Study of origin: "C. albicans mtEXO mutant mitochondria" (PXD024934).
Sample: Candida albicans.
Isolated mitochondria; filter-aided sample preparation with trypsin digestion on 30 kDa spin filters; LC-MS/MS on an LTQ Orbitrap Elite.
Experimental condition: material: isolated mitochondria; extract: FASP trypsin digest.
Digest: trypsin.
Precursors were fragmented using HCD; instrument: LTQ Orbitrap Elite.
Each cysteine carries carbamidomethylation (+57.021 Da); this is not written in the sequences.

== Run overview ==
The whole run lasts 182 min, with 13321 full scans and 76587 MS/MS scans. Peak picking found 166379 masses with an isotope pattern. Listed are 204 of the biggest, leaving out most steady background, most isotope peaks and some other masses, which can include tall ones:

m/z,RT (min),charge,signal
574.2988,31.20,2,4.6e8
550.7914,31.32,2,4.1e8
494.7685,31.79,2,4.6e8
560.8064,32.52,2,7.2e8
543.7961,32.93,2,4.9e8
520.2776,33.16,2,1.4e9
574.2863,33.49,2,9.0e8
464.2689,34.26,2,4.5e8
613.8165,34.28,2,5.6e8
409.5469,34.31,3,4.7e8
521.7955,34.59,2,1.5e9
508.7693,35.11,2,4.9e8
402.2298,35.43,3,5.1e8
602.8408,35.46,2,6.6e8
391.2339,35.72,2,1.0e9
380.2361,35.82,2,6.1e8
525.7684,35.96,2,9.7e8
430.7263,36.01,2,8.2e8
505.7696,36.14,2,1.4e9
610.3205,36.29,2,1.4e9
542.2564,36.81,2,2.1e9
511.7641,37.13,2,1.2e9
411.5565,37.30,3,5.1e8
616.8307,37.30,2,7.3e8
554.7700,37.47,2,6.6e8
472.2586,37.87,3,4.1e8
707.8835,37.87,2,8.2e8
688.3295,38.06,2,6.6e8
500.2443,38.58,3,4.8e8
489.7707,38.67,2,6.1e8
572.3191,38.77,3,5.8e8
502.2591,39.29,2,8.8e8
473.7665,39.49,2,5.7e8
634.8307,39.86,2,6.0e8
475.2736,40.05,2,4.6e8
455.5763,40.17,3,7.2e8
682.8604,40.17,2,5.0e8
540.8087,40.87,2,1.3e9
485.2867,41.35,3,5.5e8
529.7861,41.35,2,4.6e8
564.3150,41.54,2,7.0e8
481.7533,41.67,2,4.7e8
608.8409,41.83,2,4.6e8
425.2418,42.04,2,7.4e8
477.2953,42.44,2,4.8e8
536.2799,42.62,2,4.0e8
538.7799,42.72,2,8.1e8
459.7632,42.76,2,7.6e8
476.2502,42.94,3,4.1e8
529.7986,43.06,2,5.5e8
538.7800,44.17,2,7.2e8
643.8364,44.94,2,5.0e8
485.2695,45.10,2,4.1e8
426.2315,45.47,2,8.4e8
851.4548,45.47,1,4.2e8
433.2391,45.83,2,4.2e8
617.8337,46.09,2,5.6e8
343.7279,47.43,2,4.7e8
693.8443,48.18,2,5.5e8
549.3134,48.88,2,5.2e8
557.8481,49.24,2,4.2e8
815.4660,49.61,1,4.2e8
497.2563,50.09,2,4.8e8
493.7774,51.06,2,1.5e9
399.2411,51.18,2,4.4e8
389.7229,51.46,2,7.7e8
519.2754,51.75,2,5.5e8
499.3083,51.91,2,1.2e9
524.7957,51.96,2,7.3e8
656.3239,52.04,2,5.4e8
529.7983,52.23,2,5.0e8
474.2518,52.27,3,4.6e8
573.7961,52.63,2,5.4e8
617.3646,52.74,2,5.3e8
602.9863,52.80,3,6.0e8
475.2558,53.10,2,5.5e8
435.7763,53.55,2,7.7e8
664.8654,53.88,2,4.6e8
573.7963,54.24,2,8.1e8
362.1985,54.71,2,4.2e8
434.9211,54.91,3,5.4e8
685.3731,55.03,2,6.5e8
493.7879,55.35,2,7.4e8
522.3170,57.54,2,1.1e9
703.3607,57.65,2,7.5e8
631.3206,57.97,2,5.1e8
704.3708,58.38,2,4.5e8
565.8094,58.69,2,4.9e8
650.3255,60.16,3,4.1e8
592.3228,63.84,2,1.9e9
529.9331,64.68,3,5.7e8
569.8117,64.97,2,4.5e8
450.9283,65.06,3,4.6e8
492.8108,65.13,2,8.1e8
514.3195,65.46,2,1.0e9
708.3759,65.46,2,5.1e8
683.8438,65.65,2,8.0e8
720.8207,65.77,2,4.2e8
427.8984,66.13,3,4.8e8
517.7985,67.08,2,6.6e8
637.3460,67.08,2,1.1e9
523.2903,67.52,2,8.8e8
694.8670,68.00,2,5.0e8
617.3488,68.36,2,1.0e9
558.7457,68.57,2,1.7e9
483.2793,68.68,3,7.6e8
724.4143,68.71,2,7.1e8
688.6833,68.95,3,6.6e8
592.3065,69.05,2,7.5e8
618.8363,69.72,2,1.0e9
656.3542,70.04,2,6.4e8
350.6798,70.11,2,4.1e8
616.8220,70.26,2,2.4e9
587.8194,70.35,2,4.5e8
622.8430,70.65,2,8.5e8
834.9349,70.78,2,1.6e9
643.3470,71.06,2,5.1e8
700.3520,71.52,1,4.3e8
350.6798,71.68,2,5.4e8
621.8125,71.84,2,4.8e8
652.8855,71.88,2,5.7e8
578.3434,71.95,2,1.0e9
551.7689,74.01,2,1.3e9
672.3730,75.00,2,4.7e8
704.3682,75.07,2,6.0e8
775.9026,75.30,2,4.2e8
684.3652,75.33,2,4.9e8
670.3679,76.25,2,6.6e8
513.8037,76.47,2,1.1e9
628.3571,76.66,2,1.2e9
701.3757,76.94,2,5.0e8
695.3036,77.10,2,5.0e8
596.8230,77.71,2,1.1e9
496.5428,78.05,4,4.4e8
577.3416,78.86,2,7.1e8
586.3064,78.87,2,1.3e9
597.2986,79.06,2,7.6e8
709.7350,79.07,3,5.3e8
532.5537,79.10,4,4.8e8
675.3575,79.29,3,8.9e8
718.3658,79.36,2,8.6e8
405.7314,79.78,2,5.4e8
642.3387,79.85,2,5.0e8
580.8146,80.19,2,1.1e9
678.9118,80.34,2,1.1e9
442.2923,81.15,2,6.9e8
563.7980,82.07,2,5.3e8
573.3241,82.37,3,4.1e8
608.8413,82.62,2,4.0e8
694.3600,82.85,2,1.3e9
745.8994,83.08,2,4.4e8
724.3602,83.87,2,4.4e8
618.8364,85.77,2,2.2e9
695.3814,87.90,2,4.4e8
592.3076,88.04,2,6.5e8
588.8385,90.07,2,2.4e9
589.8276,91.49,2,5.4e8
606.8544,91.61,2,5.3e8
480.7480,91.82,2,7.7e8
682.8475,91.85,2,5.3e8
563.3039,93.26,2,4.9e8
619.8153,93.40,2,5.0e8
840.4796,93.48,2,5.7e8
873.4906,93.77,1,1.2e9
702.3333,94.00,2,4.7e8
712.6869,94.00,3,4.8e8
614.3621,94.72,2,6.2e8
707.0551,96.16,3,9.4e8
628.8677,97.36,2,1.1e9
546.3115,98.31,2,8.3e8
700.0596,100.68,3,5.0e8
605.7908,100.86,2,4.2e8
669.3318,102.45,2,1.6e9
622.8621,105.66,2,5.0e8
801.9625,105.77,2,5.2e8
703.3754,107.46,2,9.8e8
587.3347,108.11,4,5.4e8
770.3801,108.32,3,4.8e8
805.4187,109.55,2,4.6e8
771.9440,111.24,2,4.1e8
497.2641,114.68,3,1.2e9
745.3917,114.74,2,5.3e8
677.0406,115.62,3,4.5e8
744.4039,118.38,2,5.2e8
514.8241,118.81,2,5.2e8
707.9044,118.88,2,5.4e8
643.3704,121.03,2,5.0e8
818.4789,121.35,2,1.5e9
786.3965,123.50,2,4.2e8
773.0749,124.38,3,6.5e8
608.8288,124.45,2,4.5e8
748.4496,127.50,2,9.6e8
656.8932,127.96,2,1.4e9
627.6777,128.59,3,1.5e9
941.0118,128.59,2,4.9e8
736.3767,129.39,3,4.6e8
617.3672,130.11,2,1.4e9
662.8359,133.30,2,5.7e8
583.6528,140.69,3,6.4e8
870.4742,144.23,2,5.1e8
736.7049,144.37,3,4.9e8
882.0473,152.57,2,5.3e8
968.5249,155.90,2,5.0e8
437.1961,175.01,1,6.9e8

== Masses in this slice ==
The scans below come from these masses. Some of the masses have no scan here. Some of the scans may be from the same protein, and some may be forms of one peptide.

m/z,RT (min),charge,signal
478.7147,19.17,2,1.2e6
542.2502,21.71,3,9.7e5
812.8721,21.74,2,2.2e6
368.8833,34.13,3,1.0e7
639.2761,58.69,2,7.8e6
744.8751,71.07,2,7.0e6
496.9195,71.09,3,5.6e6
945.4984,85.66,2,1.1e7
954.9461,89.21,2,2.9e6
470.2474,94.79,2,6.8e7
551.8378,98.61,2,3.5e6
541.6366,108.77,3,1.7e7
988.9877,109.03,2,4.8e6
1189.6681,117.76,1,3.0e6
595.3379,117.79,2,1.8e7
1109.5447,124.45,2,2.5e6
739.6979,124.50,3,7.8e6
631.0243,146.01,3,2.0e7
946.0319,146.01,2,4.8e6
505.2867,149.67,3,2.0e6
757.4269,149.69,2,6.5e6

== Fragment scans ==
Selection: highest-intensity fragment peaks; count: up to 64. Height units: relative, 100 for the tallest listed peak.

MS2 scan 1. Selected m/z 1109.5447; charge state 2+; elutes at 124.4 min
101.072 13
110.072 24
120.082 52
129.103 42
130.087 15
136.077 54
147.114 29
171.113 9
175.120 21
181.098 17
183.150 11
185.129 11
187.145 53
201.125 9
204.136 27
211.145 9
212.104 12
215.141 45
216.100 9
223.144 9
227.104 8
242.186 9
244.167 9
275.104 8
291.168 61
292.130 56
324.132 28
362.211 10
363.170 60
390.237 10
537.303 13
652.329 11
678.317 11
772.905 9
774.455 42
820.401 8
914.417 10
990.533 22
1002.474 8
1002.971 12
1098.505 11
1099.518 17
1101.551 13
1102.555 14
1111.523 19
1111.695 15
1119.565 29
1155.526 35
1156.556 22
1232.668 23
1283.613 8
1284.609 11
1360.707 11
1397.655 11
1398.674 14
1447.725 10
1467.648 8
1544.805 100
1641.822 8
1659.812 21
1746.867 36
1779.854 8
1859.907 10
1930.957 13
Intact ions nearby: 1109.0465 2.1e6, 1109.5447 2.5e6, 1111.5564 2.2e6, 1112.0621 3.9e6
Ions assigned: {"147.114": "y1 +K", "204.136": "y2 +G", "291.168": "y3 +S", "390.237": "y4 +V", "537.303": "y5 +F", "652.329": "y6 +D", "914.417": "y8 +FD", "1098.505": "y10 +PS", "1155.526": "y11 +G", "1283.613": "y12 +K", "1397.655": "y13 +N", "215.141": "b2 +TI", "362.211": "b3 +F", "820.401": "b7", "1119.565": "b10 +NKG", "129.103": "y1-H2O", "130.087": "y1-NH3", "1101.551": "b10-H2O", "1102.555": "b10-NH3", "187.145": "a2", "120.082": "Imm-F", "1284.609": "y12 isotope"}
Peptide candidates:
1) TIFTDELNKGPSFDDFVSGK selected as M+1 [confident]
Source protein: Lipoyl synthase, mitochondrial (LAB5, P0CH67)

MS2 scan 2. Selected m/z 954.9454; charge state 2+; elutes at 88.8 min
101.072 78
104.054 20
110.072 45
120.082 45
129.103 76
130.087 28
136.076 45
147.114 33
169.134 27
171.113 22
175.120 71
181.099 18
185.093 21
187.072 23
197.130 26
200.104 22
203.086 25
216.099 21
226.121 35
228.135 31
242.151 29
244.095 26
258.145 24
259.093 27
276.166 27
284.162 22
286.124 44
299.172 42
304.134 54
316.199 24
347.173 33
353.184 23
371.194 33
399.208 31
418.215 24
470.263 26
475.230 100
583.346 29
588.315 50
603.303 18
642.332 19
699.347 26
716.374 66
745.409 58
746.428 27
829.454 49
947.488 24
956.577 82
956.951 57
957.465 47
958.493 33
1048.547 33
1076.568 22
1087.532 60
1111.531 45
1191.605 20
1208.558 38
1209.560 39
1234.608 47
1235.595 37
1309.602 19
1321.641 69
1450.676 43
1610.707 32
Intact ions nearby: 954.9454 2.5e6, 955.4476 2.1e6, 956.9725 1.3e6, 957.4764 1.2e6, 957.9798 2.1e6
Ions assigned: {"175.120": "y1 +R", "475.230": "y4 +GNE", "588.315": "y5 +I", "716.374": "y6 +Q", "829.454": "y7 +I", "958.493": "y8 +E", "1087.532": "y9 +E", "1234.608": "y10 +F", "1321.641": "y11 +S", "1450.676": "y12 +E", "1610.707": "y13 +C", "171.113": "b2 +LG", "299.172": "b3 +Q", "699.347": "y6-NH3", "353.184": "internal-EIQ-H2O", "371.194": "internal-EIQ", "101.072": "Imm-Q", "120.082": "Imm-F"}
Peptide candidates:
1) LGQCESFEEIQIGNER [confident]
Source protein: T-complex protein 1 subunit eta (CCT7, Q59YH4)

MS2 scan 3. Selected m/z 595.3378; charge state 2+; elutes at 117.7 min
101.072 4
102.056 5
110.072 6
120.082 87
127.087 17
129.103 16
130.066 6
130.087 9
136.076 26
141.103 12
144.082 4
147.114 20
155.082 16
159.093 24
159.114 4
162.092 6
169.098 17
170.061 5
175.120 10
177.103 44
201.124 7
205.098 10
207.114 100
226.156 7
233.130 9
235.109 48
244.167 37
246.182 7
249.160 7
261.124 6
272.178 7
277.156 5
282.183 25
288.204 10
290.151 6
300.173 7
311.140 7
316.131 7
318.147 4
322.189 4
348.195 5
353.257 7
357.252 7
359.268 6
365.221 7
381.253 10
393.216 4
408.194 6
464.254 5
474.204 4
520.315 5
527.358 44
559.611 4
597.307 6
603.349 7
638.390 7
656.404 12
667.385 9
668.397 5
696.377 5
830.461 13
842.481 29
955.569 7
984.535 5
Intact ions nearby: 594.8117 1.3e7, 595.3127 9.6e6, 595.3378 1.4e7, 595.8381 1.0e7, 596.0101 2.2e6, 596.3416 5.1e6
Ions assigned: {"147.114": "y1 +K", "246.182": "y2 +V", "359.268": "y3 +L", "527.358": "y5 +PA", "656.404": "y6 +E", "842.481": "y7 +W", "955.569": "y8 +I", "235.109": "b2 +SF", "348.195": "b3 +I", "129.103": "y1-H2O", "130.087": "y1-NH3", "638.390": "y6-H2O", "207.114": "a2", "141.103": "internal-PA-CO", "169.098": "internal-PA", "272.178": "internal-IW-CO", "282.183": "internal-PAL", "300.173": "internal-IW", "316.131": "internal-WE", "381.253": "internal-PALV", "102.056": "Imm-E", "120.082": "Imm-F", "159.093": "Imm-W"}
Peptide candidates:
1) SFIWEPALVK [confident]
Source protein: T-complex protein 1 subunit eta (CCT7, Q59YH4)

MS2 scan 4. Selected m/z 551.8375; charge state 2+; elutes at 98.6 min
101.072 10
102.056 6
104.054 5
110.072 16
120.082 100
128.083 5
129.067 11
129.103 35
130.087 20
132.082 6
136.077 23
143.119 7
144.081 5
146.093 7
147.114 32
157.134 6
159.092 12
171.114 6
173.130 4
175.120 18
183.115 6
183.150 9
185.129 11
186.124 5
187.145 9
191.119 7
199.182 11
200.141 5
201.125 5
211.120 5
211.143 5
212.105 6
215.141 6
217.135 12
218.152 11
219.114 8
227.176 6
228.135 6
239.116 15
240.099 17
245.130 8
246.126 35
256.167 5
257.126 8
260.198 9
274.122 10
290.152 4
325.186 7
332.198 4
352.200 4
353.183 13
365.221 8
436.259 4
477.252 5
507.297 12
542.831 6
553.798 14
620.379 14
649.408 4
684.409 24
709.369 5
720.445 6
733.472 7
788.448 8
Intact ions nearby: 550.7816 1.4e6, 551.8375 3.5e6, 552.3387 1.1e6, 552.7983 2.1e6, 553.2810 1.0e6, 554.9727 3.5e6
Ions assigned: {"147.114": "y1 +K", "218.152": "y2 +A", "365.221": "y3 +F", "436.259": "y4 +A", "507.297": "y5 +A", "620.379": "y6 +I", "733.472": "y7 +I", "257.126": "b2 +QQ", "129.103": "y1-H2O", "130.087": "y1-NH3", "200.141": "y2-H2O", "201.125": "y2-NH3", "239.116": "b2-H2O", "240.099": "b2-NH3", "352.200": "b3-H2O", "353.183": "b3-NH3", "649.408": "b6-H2O", "720.445": "b7-H2O", "101.072": "a1", "542.831": "parent-H2O 2+", "157.134": "internal-IA-CO", "185.129": "internal-IA", "191.119": "internal-AF-CO", "199.182": "internal-LI-CO", "219.114": "internal-AF", "227.176": "internal-LI", "256.167": "internal-IAA", "290.152": "internal-AAF", "120.082": "Imm-F"}
Peptide candidates:
1) QQLIIAAFAK [confident]
Source protein: T-complex protein 1 subunit eta (CCT7, Q59YH4)

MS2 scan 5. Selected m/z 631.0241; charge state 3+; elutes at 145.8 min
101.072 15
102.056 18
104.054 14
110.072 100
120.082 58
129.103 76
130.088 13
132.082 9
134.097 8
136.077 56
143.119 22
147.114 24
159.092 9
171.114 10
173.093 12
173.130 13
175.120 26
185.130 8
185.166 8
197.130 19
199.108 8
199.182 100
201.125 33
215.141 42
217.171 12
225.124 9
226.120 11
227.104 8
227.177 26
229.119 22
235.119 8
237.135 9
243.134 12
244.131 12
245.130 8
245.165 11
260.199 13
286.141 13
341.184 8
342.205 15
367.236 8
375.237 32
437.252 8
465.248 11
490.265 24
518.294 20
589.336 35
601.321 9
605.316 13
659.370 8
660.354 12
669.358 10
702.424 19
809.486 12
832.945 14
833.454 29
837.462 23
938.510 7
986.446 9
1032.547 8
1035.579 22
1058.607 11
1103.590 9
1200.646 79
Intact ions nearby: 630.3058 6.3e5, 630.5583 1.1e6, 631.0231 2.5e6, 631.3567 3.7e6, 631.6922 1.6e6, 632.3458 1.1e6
Ions assigned: {"175.120": "y1 +R", "375.237": "y3 +IS", "490.265": "y4 +D", "589.336": "y5 +V", "702.424": "y6 +L", "833.454": "y7 +M", "1032.547": "y9 +AQ", "1103.590": "y10 +A", "1200.646": "y11 +P", "669.358": "y12 2+ +H", "832.945": "y15 2+ +DIV", "227.177": "b2 +LL", "342.205": "b3 +D", "1058.607": "b10", "660.354": "y12-H2O 2+", "199.182": "a2", "173.130": "internal-IS-CO", "201.125": "internal-IS", "229.119": "internal-LD", "235.119": "internal-HP", "237.135": "internal-VH", "465.248": "internal-DIVH", "101.072": "Imm-Q", "104.054": "Imm-M", "110.072": "Imm-H"}
Peptide candidates:
1) LLDIVHPAAQMLVDISR [confident]
Source protein: T-complex protein 1 subunit eta (CCT7, Q59YH4)

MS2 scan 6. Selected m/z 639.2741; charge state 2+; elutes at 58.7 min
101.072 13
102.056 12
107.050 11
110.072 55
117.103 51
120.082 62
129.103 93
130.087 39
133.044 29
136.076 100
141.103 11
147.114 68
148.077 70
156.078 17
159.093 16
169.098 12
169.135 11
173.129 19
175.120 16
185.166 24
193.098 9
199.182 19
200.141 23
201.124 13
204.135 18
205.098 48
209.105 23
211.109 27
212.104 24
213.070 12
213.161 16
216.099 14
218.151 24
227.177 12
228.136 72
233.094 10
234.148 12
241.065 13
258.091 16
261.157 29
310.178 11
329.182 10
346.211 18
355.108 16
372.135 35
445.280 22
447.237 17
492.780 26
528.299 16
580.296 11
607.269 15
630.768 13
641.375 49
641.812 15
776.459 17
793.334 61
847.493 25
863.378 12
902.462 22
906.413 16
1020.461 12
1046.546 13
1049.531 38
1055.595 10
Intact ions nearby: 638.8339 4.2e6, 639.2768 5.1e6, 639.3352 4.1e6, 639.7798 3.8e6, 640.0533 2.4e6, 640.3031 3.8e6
Ions assigned: {"147.114": "y1 +K", "204.135": "y2 +G", "261.157": "y3 +G", "447.237": "y4 +W", "607.269": "y5 +C", "793.334": "y7 +GE", "906.413": "y8 +I", "1020.461": "y9 +N", "258.091": "b2 +CP", "372.135": "b3 +N", "129.103": "y1-H2O", "130.087": "y1-NH3", "355.108": "b3-NH3", "133.044": "a1", "630.768": "parent-NH3 2+", "102.056": "Imm-E", "159.093": "Imm-W"}
Peptide candidates:
1) CPNIGECWGGK [confident]
Source protein: Lipoyl synthase, mitochondrial (LAB5, P0CH67)
Further peaks fit a co-eluting peptide: VQFGGDEVVQAK [z=2] - y2 218.151, b2 228.136, y3 346.211, y4 445.280, y9 902.462, y10 1049.531

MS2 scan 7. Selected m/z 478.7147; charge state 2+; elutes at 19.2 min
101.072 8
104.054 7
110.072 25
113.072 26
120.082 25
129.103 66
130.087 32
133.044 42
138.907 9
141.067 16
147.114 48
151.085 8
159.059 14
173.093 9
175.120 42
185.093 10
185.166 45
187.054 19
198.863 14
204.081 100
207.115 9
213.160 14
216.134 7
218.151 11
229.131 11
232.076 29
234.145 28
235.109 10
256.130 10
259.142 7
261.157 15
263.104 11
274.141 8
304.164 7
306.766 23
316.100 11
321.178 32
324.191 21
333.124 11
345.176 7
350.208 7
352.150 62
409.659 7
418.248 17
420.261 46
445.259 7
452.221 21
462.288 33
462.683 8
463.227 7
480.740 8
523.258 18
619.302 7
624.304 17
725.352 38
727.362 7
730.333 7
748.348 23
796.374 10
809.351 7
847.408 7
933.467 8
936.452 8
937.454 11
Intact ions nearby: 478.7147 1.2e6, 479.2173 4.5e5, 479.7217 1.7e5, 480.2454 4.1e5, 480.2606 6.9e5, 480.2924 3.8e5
Ions assigned: {"147.114": "y1 +K", "234.145": "y2 +S", "321.178": "y3 +S", "452.221": "y4 +M", "523.258": "y5 +A", "624.304": "y6 +T", "725.352": "y7 +T", "232.076": "b2 +CA", "333.124": "b3 +T", "129.103": "y1-H2O", "130.087": "y1-NH3", "216.134": "y2-H2O", "133.044": "a1", "204.081": "a2", "256.130": "internal-ATT-H2O", "274.141": "internal-ATT", "345.176": "internal-ATTA", "104.054": "Imm-M"}
Peptide candidates:
1) CATTAMSSK [confident]
Source protein: T-complex protein 1 subunit eta (CCT7, Q59YH4)

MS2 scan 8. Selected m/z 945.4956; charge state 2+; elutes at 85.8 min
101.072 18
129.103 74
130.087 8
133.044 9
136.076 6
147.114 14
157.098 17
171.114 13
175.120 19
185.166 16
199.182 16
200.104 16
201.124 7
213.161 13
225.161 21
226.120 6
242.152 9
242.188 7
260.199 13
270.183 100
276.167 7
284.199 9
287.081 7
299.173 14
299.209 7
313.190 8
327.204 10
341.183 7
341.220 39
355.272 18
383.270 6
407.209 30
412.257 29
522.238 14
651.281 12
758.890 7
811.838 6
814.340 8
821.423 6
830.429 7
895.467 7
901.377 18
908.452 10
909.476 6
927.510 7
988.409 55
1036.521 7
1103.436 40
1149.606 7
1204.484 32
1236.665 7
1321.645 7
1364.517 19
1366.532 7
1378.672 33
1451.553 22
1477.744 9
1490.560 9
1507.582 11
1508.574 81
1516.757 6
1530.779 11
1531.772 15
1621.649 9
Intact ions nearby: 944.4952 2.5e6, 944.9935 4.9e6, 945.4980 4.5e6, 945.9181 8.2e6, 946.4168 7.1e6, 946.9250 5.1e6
Ions assigned: {"147.114": "y1 +K", "260.199": "y2 +L", "821.423": "y7", "908.452": "y8 +S", "1036.521": "y9 +Q", "1149.606": "y10 +I", "1321.645": "y12 +GD", "1378.672": "y13 +G", "1477.744": "y14 +V", "895.467": "y17 2+ +IQA", "213.161": "b2 +VI", "341.220": "b3 +Q", "412.257": "b4 +A", "129.103": "y1-H2O", "130.087": "y1-NH3", "242.188": "y2-H2O", "355.272": "y3-H2O", "1530.779": "y15-H2O", "1531.772": "y15-NH3", "185.166": "a2", "299.173": "internal-QAV", "313.190": "internal-IQA", "101.072": "Imm-Q", "133.044": "Imm-C(cam)"}
Peptide candidates:
1) VIQAVGGDIQSSCSNLLK selected as M+1 [confident]
Source protein: T-complex protein 1 subunit eta (CCT7, Q59YH4)

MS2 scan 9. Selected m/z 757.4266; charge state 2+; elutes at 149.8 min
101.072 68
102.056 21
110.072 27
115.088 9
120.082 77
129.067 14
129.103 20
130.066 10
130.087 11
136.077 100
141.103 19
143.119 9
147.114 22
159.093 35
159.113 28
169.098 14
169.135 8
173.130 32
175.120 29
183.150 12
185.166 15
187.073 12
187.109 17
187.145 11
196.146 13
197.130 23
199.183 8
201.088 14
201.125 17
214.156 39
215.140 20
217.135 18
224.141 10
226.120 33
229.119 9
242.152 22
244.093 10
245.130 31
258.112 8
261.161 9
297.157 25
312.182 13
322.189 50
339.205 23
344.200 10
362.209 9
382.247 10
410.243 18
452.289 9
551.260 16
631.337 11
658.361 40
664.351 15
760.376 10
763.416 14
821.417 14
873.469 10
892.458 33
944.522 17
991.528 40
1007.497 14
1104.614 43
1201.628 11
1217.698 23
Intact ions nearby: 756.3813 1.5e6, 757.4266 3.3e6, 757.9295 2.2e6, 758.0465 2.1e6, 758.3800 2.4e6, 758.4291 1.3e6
Ions assigned: {"175.120": "y1 +R", "322.189": "y2 +F", "551.260": "y5 +GGD", "664.351": "y6 +L", "763.416": "y7 +V", "892.458": "y8 +E", "991.528": "y9 +V", "1104.614": "y10 +L", "1217.698": "y11 +I", "169.098": "b2 +AP", "297.157": "b3 +Q", "410.243": "b4 +I", "141.103": "a2", "382.247": "a4", "339.205": "internal-PQI", "452.289": "internal-PQIL", "101.072": "Imm-Q", "102.056": "Imm-E", "120.082": "Imm-F"}
Peptide candidates:
1) APQILVEVLGGDFR [confident]
Source protein: Lipoyl synthase, mitochondrial (LAB5, P0CH67)

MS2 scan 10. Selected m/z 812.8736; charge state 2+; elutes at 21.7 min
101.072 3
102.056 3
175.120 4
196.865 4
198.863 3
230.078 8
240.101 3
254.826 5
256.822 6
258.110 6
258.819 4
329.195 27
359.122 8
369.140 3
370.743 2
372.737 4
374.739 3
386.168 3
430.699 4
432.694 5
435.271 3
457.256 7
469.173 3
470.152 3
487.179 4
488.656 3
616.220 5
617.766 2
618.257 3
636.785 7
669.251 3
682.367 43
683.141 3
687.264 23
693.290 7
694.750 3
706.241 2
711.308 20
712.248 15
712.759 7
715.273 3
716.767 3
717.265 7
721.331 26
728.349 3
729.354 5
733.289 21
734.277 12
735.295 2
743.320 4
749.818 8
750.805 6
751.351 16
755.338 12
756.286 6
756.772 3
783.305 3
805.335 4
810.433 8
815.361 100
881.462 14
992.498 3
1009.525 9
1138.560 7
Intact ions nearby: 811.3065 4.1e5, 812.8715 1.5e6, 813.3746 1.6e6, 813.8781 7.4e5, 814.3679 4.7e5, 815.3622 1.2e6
Ions assigned: {"175.120": "y1 +R", "329.195": "y3 +PG", "457.256": "y5 +GA", "682.367": "y7 +PQ", "810.433": "y8 +Q", "881.462": "y9 +A", "1009.525": "y10 +Q", "1138.560": "y11 +E", "230.078": "b2 +ND", "359.122": "b3 +E", "487.179": "b4 +Q", "616.220": "b5 +E", "992.498": "y10-NH3", "469.173": "b4-H2O", "470.152": "b4-NH3", "386.168": "internal-QEQ", "101.072": "Imm-Q", "102.056": "Imm-E"}
Peptide candidates:
1) NDEQEQAQPQGAPGR [confident]
Source protein: T-complex protein 1 subunit eta (CCT7, Q59YH4)

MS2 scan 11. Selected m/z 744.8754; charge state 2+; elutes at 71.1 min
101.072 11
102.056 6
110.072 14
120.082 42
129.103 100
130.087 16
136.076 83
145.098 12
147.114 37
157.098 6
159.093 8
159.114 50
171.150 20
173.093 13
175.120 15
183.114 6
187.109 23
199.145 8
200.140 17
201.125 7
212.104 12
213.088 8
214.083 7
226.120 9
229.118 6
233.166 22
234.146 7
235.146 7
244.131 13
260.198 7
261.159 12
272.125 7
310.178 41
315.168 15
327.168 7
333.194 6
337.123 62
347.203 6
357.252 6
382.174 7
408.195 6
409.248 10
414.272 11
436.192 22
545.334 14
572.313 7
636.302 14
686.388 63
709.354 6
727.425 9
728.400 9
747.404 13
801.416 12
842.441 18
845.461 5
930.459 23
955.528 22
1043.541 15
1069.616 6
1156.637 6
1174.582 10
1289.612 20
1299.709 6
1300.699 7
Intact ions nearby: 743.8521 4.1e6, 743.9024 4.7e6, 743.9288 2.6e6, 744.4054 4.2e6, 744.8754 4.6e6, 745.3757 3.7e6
Ions assigned: {"175.120": "y1 +R", "347.203": "y3 +TA", "686.388": "y6 +PLE", "801.416": "y7 +D", "930.459": "y8 +E", "1043.541": "y9 +L", "1174.582": "y10 +M", "1289.612": "y11 +D", "709.354": "y12 2+ +K", "200.140": "b2 +AK", "315.168": "b3 +D", "636.302": "y11-H2O 2+", "183.114": "b2-NH3", "102.056": "Imm-E"}
Peptide candidates:
1) AKDMLEDPLETAR [confident]
Source protein: Lipoyl synthase, mitochondrial (LAB5, P0CH67)
Further peaks fit a co-eluting peptide: SVGSSIIDANQGPIK [z=2] - y1 147.114, b2 187.109, b3 244.131, y2 260.198, y3 357.252, y4 414.272, y8 842.441, y9 955.528

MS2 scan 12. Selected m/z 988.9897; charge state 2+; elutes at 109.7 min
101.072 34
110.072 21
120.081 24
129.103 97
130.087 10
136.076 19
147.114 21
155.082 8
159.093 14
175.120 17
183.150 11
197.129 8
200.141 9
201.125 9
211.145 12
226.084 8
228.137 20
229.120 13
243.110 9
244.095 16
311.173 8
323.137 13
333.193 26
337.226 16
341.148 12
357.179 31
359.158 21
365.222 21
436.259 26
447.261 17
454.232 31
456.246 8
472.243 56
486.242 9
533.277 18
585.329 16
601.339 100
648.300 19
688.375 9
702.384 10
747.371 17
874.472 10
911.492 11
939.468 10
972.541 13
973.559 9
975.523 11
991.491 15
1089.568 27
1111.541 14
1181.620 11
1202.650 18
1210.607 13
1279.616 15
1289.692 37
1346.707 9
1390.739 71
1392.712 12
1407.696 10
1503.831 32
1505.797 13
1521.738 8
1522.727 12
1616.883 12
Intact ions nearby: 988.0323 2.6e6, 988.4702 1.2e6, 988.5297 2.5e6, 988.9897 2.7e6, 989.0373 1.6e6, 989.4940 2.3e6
Ions assigned: {"147.114": "y1 +K", "333.193": "y2 +W", "533.277": "y4 +AE", "648.300": "y5 +D", "747.371": "y6 +V", "1407.696": "y11", "1521.738": "y12 +N", "229.120": "b2 +ID", "357.179": "b3 +Q", "456.246": "b4 +V", "129.103": "y1-H2O", "130.087": "y1-NH3", "486.242": "y8-NH3 2+", "201.125": "a2", "101.072": "Imm-Q", "136.076": "Imm-Y", "159.093": "Imm-W"}
Peptide candidates:
1) IDQVNQYQQIVDAEWK [confident]
Source protein: T-complex protein 1 subunit eta (CCT7, Q59YH4)
Further peaks fit a co-eluting peptide: DDKLITSINTSVNQLASR [z=2] - y1 175.120, b3 359.158, b4 472.243, b5 585.329, y6 688.375, y8 874.472, y9 975.523, y10 1089.568, y11 1202.650, y12 1289.692, y13 1390.739

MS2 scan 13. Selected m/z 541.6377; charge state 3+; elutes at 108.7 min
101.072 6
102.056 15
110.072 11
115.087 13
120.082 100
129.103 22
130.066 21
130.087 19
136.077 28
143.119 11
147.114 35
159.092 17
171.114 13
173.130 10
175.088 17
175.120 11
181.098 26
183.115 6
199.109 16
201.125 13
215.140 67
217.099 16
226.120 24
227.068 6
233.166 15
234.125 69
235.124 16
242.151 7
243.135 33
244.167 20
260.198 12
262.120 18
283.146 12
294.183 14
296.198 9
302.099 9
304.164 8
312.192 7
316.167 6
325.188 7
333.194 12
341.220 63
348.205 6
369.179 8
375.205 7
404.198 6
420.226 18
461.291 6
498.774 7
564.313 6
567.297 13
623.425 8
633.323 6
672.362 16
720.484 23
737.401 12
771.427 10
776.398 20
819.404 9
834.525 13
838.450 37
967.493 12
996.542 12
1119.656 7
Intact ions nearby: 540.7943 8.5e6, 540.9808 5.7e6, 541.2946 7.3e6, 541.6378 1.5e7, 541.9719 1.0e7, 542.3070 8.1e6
Ions assigned: {"147.114": "y1 +K", "260.198": "y2 +I", "623.425": "y5 +HLI", "720.484": "y6 +P", "834.525": "y7 +N", "1119.656": "y10 +DGI", "262.120": "b2 +NF", "375.205": "b3 +I", "129.103": "y1-H2O", "130.087": "y1-NH3", "234.125": "a2", "302.099": "internal-EDG", "325.188": "internal-INP", "348.205": "internal-PHL", "461.291": "internal-PHLI", "102.056": "Imm-E", "110.072": "Imm-H", "120.082": "Imm-F"}
Peptide candidates:
1) NFIEDGINPHLIIK [confident]
Source protein: T-complex protein 1 subunit eta (CCT7, Q59YH4)
Further peaks fit a co-eluting peptide: LETGLFSWK [z=2] - b2 243.135, y2 333.194, y3 420.226, y4 567.297, y6 737.401, y7 838.450, y8 967.493

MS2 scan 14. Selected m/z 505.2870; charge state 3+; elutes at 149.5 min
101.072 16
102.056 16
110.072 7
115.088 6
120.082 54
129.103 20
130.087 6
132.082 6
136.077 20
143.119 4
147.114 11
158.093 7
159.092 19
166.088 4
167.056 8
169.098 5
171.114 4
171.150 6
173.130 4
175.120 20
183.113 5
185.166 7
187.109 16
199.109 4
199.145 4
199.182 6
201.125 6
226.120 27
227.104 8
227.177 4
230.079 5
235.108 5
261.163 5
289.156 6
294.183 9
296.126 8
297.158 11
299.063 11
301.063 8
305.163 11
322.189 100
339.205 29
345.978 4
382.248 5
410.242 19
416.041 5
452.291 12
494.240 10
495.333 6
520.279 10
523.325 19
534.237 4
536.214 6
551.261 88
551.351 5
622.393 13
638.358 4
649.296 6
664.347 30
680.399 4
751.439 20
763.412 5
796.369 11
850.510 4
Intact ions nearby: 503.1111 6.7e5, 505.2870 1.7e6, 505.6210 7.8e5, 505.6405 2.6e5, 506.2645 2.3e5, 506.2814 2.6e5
Same neutral mass as scan 9, at another charge and at about the same time. Recurring here: that scan's b2, b3, b4, y1, y2, y5, y6 and y7.
Ions assigned: {"175.120": "y1 +R", "322.189": "y2 +F", "494.240": "y4 +GD", "551.261": "y5 +G", "664.347": "y6 +L", "763.412": "y7 +V", "169.098": "b2 +AP", "297.158": "b3 +Q", "410.242": "b4 +I", "523.325": "b5 +L", "622.393": "b6 +V", "751.439": "b7 +E", "850.510": "b8 +V", "158.093": "y1-NH3", "305.163": "y2-NH3", "534.237": "y5-NH3", "382.248": "a4", "495.333": "a5", "143.119": "internal-LG-CO", "171.114": "internal-LG", "199.182": "internal-IL-CO", "226.120": "internal-PQ", "227.177": "internal-IL", "230.079": "internal-GGD", "339.205": "internal-PQI", "452.291": "internal-PQIL", "680.399": "internal-PQILVE", "101.072": "Imm-Q", "102.056": "Imm-E", "120.082": "Imm-F"}
Peptide candidates:
1) APQILVEVLGGDFR [confident]
Source protein: Lipoyl synthase, mitochondrial (LAB5, P0CH67)

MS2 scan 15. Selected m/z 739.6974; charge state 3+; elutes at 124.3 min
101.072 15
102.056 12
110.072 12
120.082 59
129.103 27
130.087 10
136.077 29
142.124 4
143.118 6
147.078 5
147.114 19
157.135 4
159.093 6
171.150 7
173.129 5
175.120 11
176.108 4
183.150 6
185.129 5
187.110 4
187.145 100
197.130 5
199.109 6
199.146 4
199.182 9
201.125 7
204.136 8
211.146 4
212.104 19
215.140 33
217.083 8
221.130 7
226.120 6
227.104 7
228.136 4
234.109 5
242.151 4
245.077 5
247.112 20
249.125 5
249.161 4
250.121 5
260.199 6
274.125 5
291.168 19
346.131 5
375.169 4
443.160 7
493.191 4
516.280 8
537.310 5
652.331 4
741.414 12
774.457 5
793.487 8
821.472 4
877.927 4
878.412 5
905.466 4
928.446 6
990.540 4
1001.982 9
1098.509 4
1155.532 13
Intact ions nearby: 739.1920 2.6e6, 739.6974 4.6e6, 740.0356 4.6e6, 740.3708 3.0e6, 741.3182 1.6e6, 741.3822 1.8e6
Ions assigned: {"147.114": "y1 +K", "204.136": "y2 +G", "291.168": "y3 +S", "537.310": "y5 +FV", "652.331": "y6 +D", "1098.509": "y10", "1155.532": "y11 +G", "877.927": "y16 2+", "928.446": "y17 2+ +T", "1001.982": "y18 2+ +F", "215.140": "b2 +TI", "129.103": "y1-H2O", "130.087": "y1-NH3", "187.110": "y2-NH3", "197.130": "b2-H2O", "187.145": "a2", "217.083": "internal-TD", "221.130": "internal-FT-CO", "228.136": "internal-LN", "245.077": "internal-DE", "249.125": "internal-FT", "102.056": "Imm-E", "120.082": "Imm-F"}
Peptide candidates:
1) TIFTDELNKGPSFDDFVSGK [confident]
Source protein: Lipoyl synthase, mitochondrial (LAB5, P0CH67)

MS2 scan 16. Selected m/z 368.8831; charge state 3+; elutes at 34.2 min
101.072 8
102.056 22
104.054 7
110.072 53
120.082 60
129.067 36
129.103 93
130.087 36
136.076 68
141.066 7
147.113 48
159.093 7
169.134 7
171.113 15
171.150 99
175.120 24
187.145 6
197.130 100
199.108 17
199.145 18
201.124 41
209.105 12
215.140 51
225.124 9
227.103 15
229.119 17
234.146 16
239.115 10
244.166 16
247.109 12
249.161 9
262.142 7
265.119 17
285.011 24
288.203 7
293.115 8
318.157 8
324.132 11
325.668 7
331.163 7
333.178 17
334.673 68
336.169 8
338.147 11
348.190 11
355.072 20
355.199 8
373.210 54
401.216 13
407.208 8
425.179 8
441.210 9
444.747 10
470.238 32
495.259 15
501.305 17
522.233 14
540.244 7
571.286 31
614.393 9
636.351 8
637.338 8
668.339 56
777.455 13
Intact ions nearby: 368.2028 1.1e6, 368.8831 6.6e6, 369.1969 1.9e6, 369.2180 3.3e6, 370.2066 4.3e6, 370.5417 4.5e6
Ions assigned: {"147.113": "y1 +K", "373.210": "y3 +PE", "501.305": "y4 +K", "614.393": "y5 +I", "777.455": "y6 +Y", "199.145": "b2 +VV", "129.103": "y1-H2O", "130.087": "y1-NH3", "355.199": "y3-H2O", "444.747": "y7-H2O 2+", "171.150": "a2", "102.056": "Imm-E", "136.076": "Imm-Y"}
Peptide candidates:
1) VVEYIKPEK [confident]
Source protein: Lipoyl synthase, mitochondrial (LAB5, P0CH67)

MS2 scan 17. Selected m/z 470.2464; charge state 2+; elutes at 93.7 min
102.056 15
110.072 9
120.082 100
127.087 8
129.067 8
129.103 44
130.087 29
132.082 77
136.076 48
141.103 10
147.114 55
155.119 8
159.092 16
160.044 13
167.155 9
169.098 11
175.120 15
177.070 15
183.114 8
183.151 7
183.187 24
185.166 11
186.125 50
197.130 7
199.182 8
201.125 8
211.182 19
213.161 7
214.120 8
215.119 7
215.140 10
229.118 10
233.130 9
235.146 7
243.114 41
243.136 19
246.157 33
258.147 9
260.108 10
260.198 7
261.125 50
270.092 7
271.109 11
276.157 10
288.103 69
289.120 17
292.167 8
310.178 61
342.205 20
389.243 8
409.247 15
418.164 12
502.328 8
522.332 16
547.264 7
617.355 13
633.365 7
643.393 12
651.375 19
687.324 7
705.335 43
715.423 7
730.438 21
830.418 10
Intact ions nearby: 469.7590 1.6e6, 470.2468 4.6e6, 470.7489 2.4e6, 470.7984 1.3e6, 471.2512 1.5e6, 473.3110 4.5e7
Ions assigned: no ion series assigned
Peptide candidates: no peptide assigned

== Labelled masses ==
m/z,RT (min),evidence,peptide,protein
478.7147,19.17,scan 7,CATTAMSSK,CCT7
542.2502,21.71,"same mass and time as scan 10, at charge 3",NDEQEQAQPQGAPGR,CCT7
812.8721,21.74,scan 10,NDEQEQAQPQGAPGR,CCT7
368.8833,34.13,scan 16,VVEYIKPEK,LAB5
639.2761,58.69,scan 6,CPNIGECWGGK,LAB5
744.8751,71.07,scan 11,AKDMLEDPLETAR,LAB5
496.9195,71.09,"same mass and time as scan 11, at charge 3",AKDMLEDPLETAR,LAB5
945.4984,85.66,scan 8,VIQAVGGDIQSSCSNLLK selected as M+1,CCT7
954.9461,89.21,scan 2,LGQCESFEEIQIGNER,CCT7
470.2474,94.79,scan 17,unassigned,-
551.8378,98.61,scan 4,QQLIIAAFAK,CCT7
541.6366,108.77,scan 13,NFIEDGINPHLIIK,CCT7
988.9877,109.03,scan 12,IDQVNQYQQIVDAEWK,CCT7
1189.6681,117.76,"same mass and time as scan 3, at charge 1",SFIWEPALVK,CCT7
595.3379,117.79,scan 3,SFIWEPALVK,CCT7
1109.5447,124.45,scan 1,TIFTDELNKGPSFDDFVSGK selected as M+1,LAB5
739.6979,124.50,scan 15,TIFTDELNKGPSFDDFVSGK,LAB5
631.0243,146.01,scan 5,LLDIVHPAAQMLVDISR,CCT7
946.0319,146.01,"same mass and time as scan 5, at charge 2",LLDIVHPAAQMLVDISR,CCT7
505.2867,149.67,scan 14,APQILVEVLGGDFR,LAB5
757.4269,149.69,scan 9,APQILVEVLGGDFR,LAB5

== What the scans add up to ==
- Scans 1, 6, 9, 11, 14, 15 and 16: 5 peptides of Lipoyl synthase, mitochondrial (LAB5, P0CH67). These scans cover residues 38-70, 112-122, 204-217 and 319-327 of its 386 residues.
- Scans 2, 3, 4, 5, 7, 8, 10, 12 and 13: 9 peptides of T-complex protein 1 subunit eta (CCT7, Q59YH4). These scans cover residues 72-88, 114-127, 164-172, 264-279, 329-346, 350-365, 439-448, 498-507 and 530-544 of its 549 residues.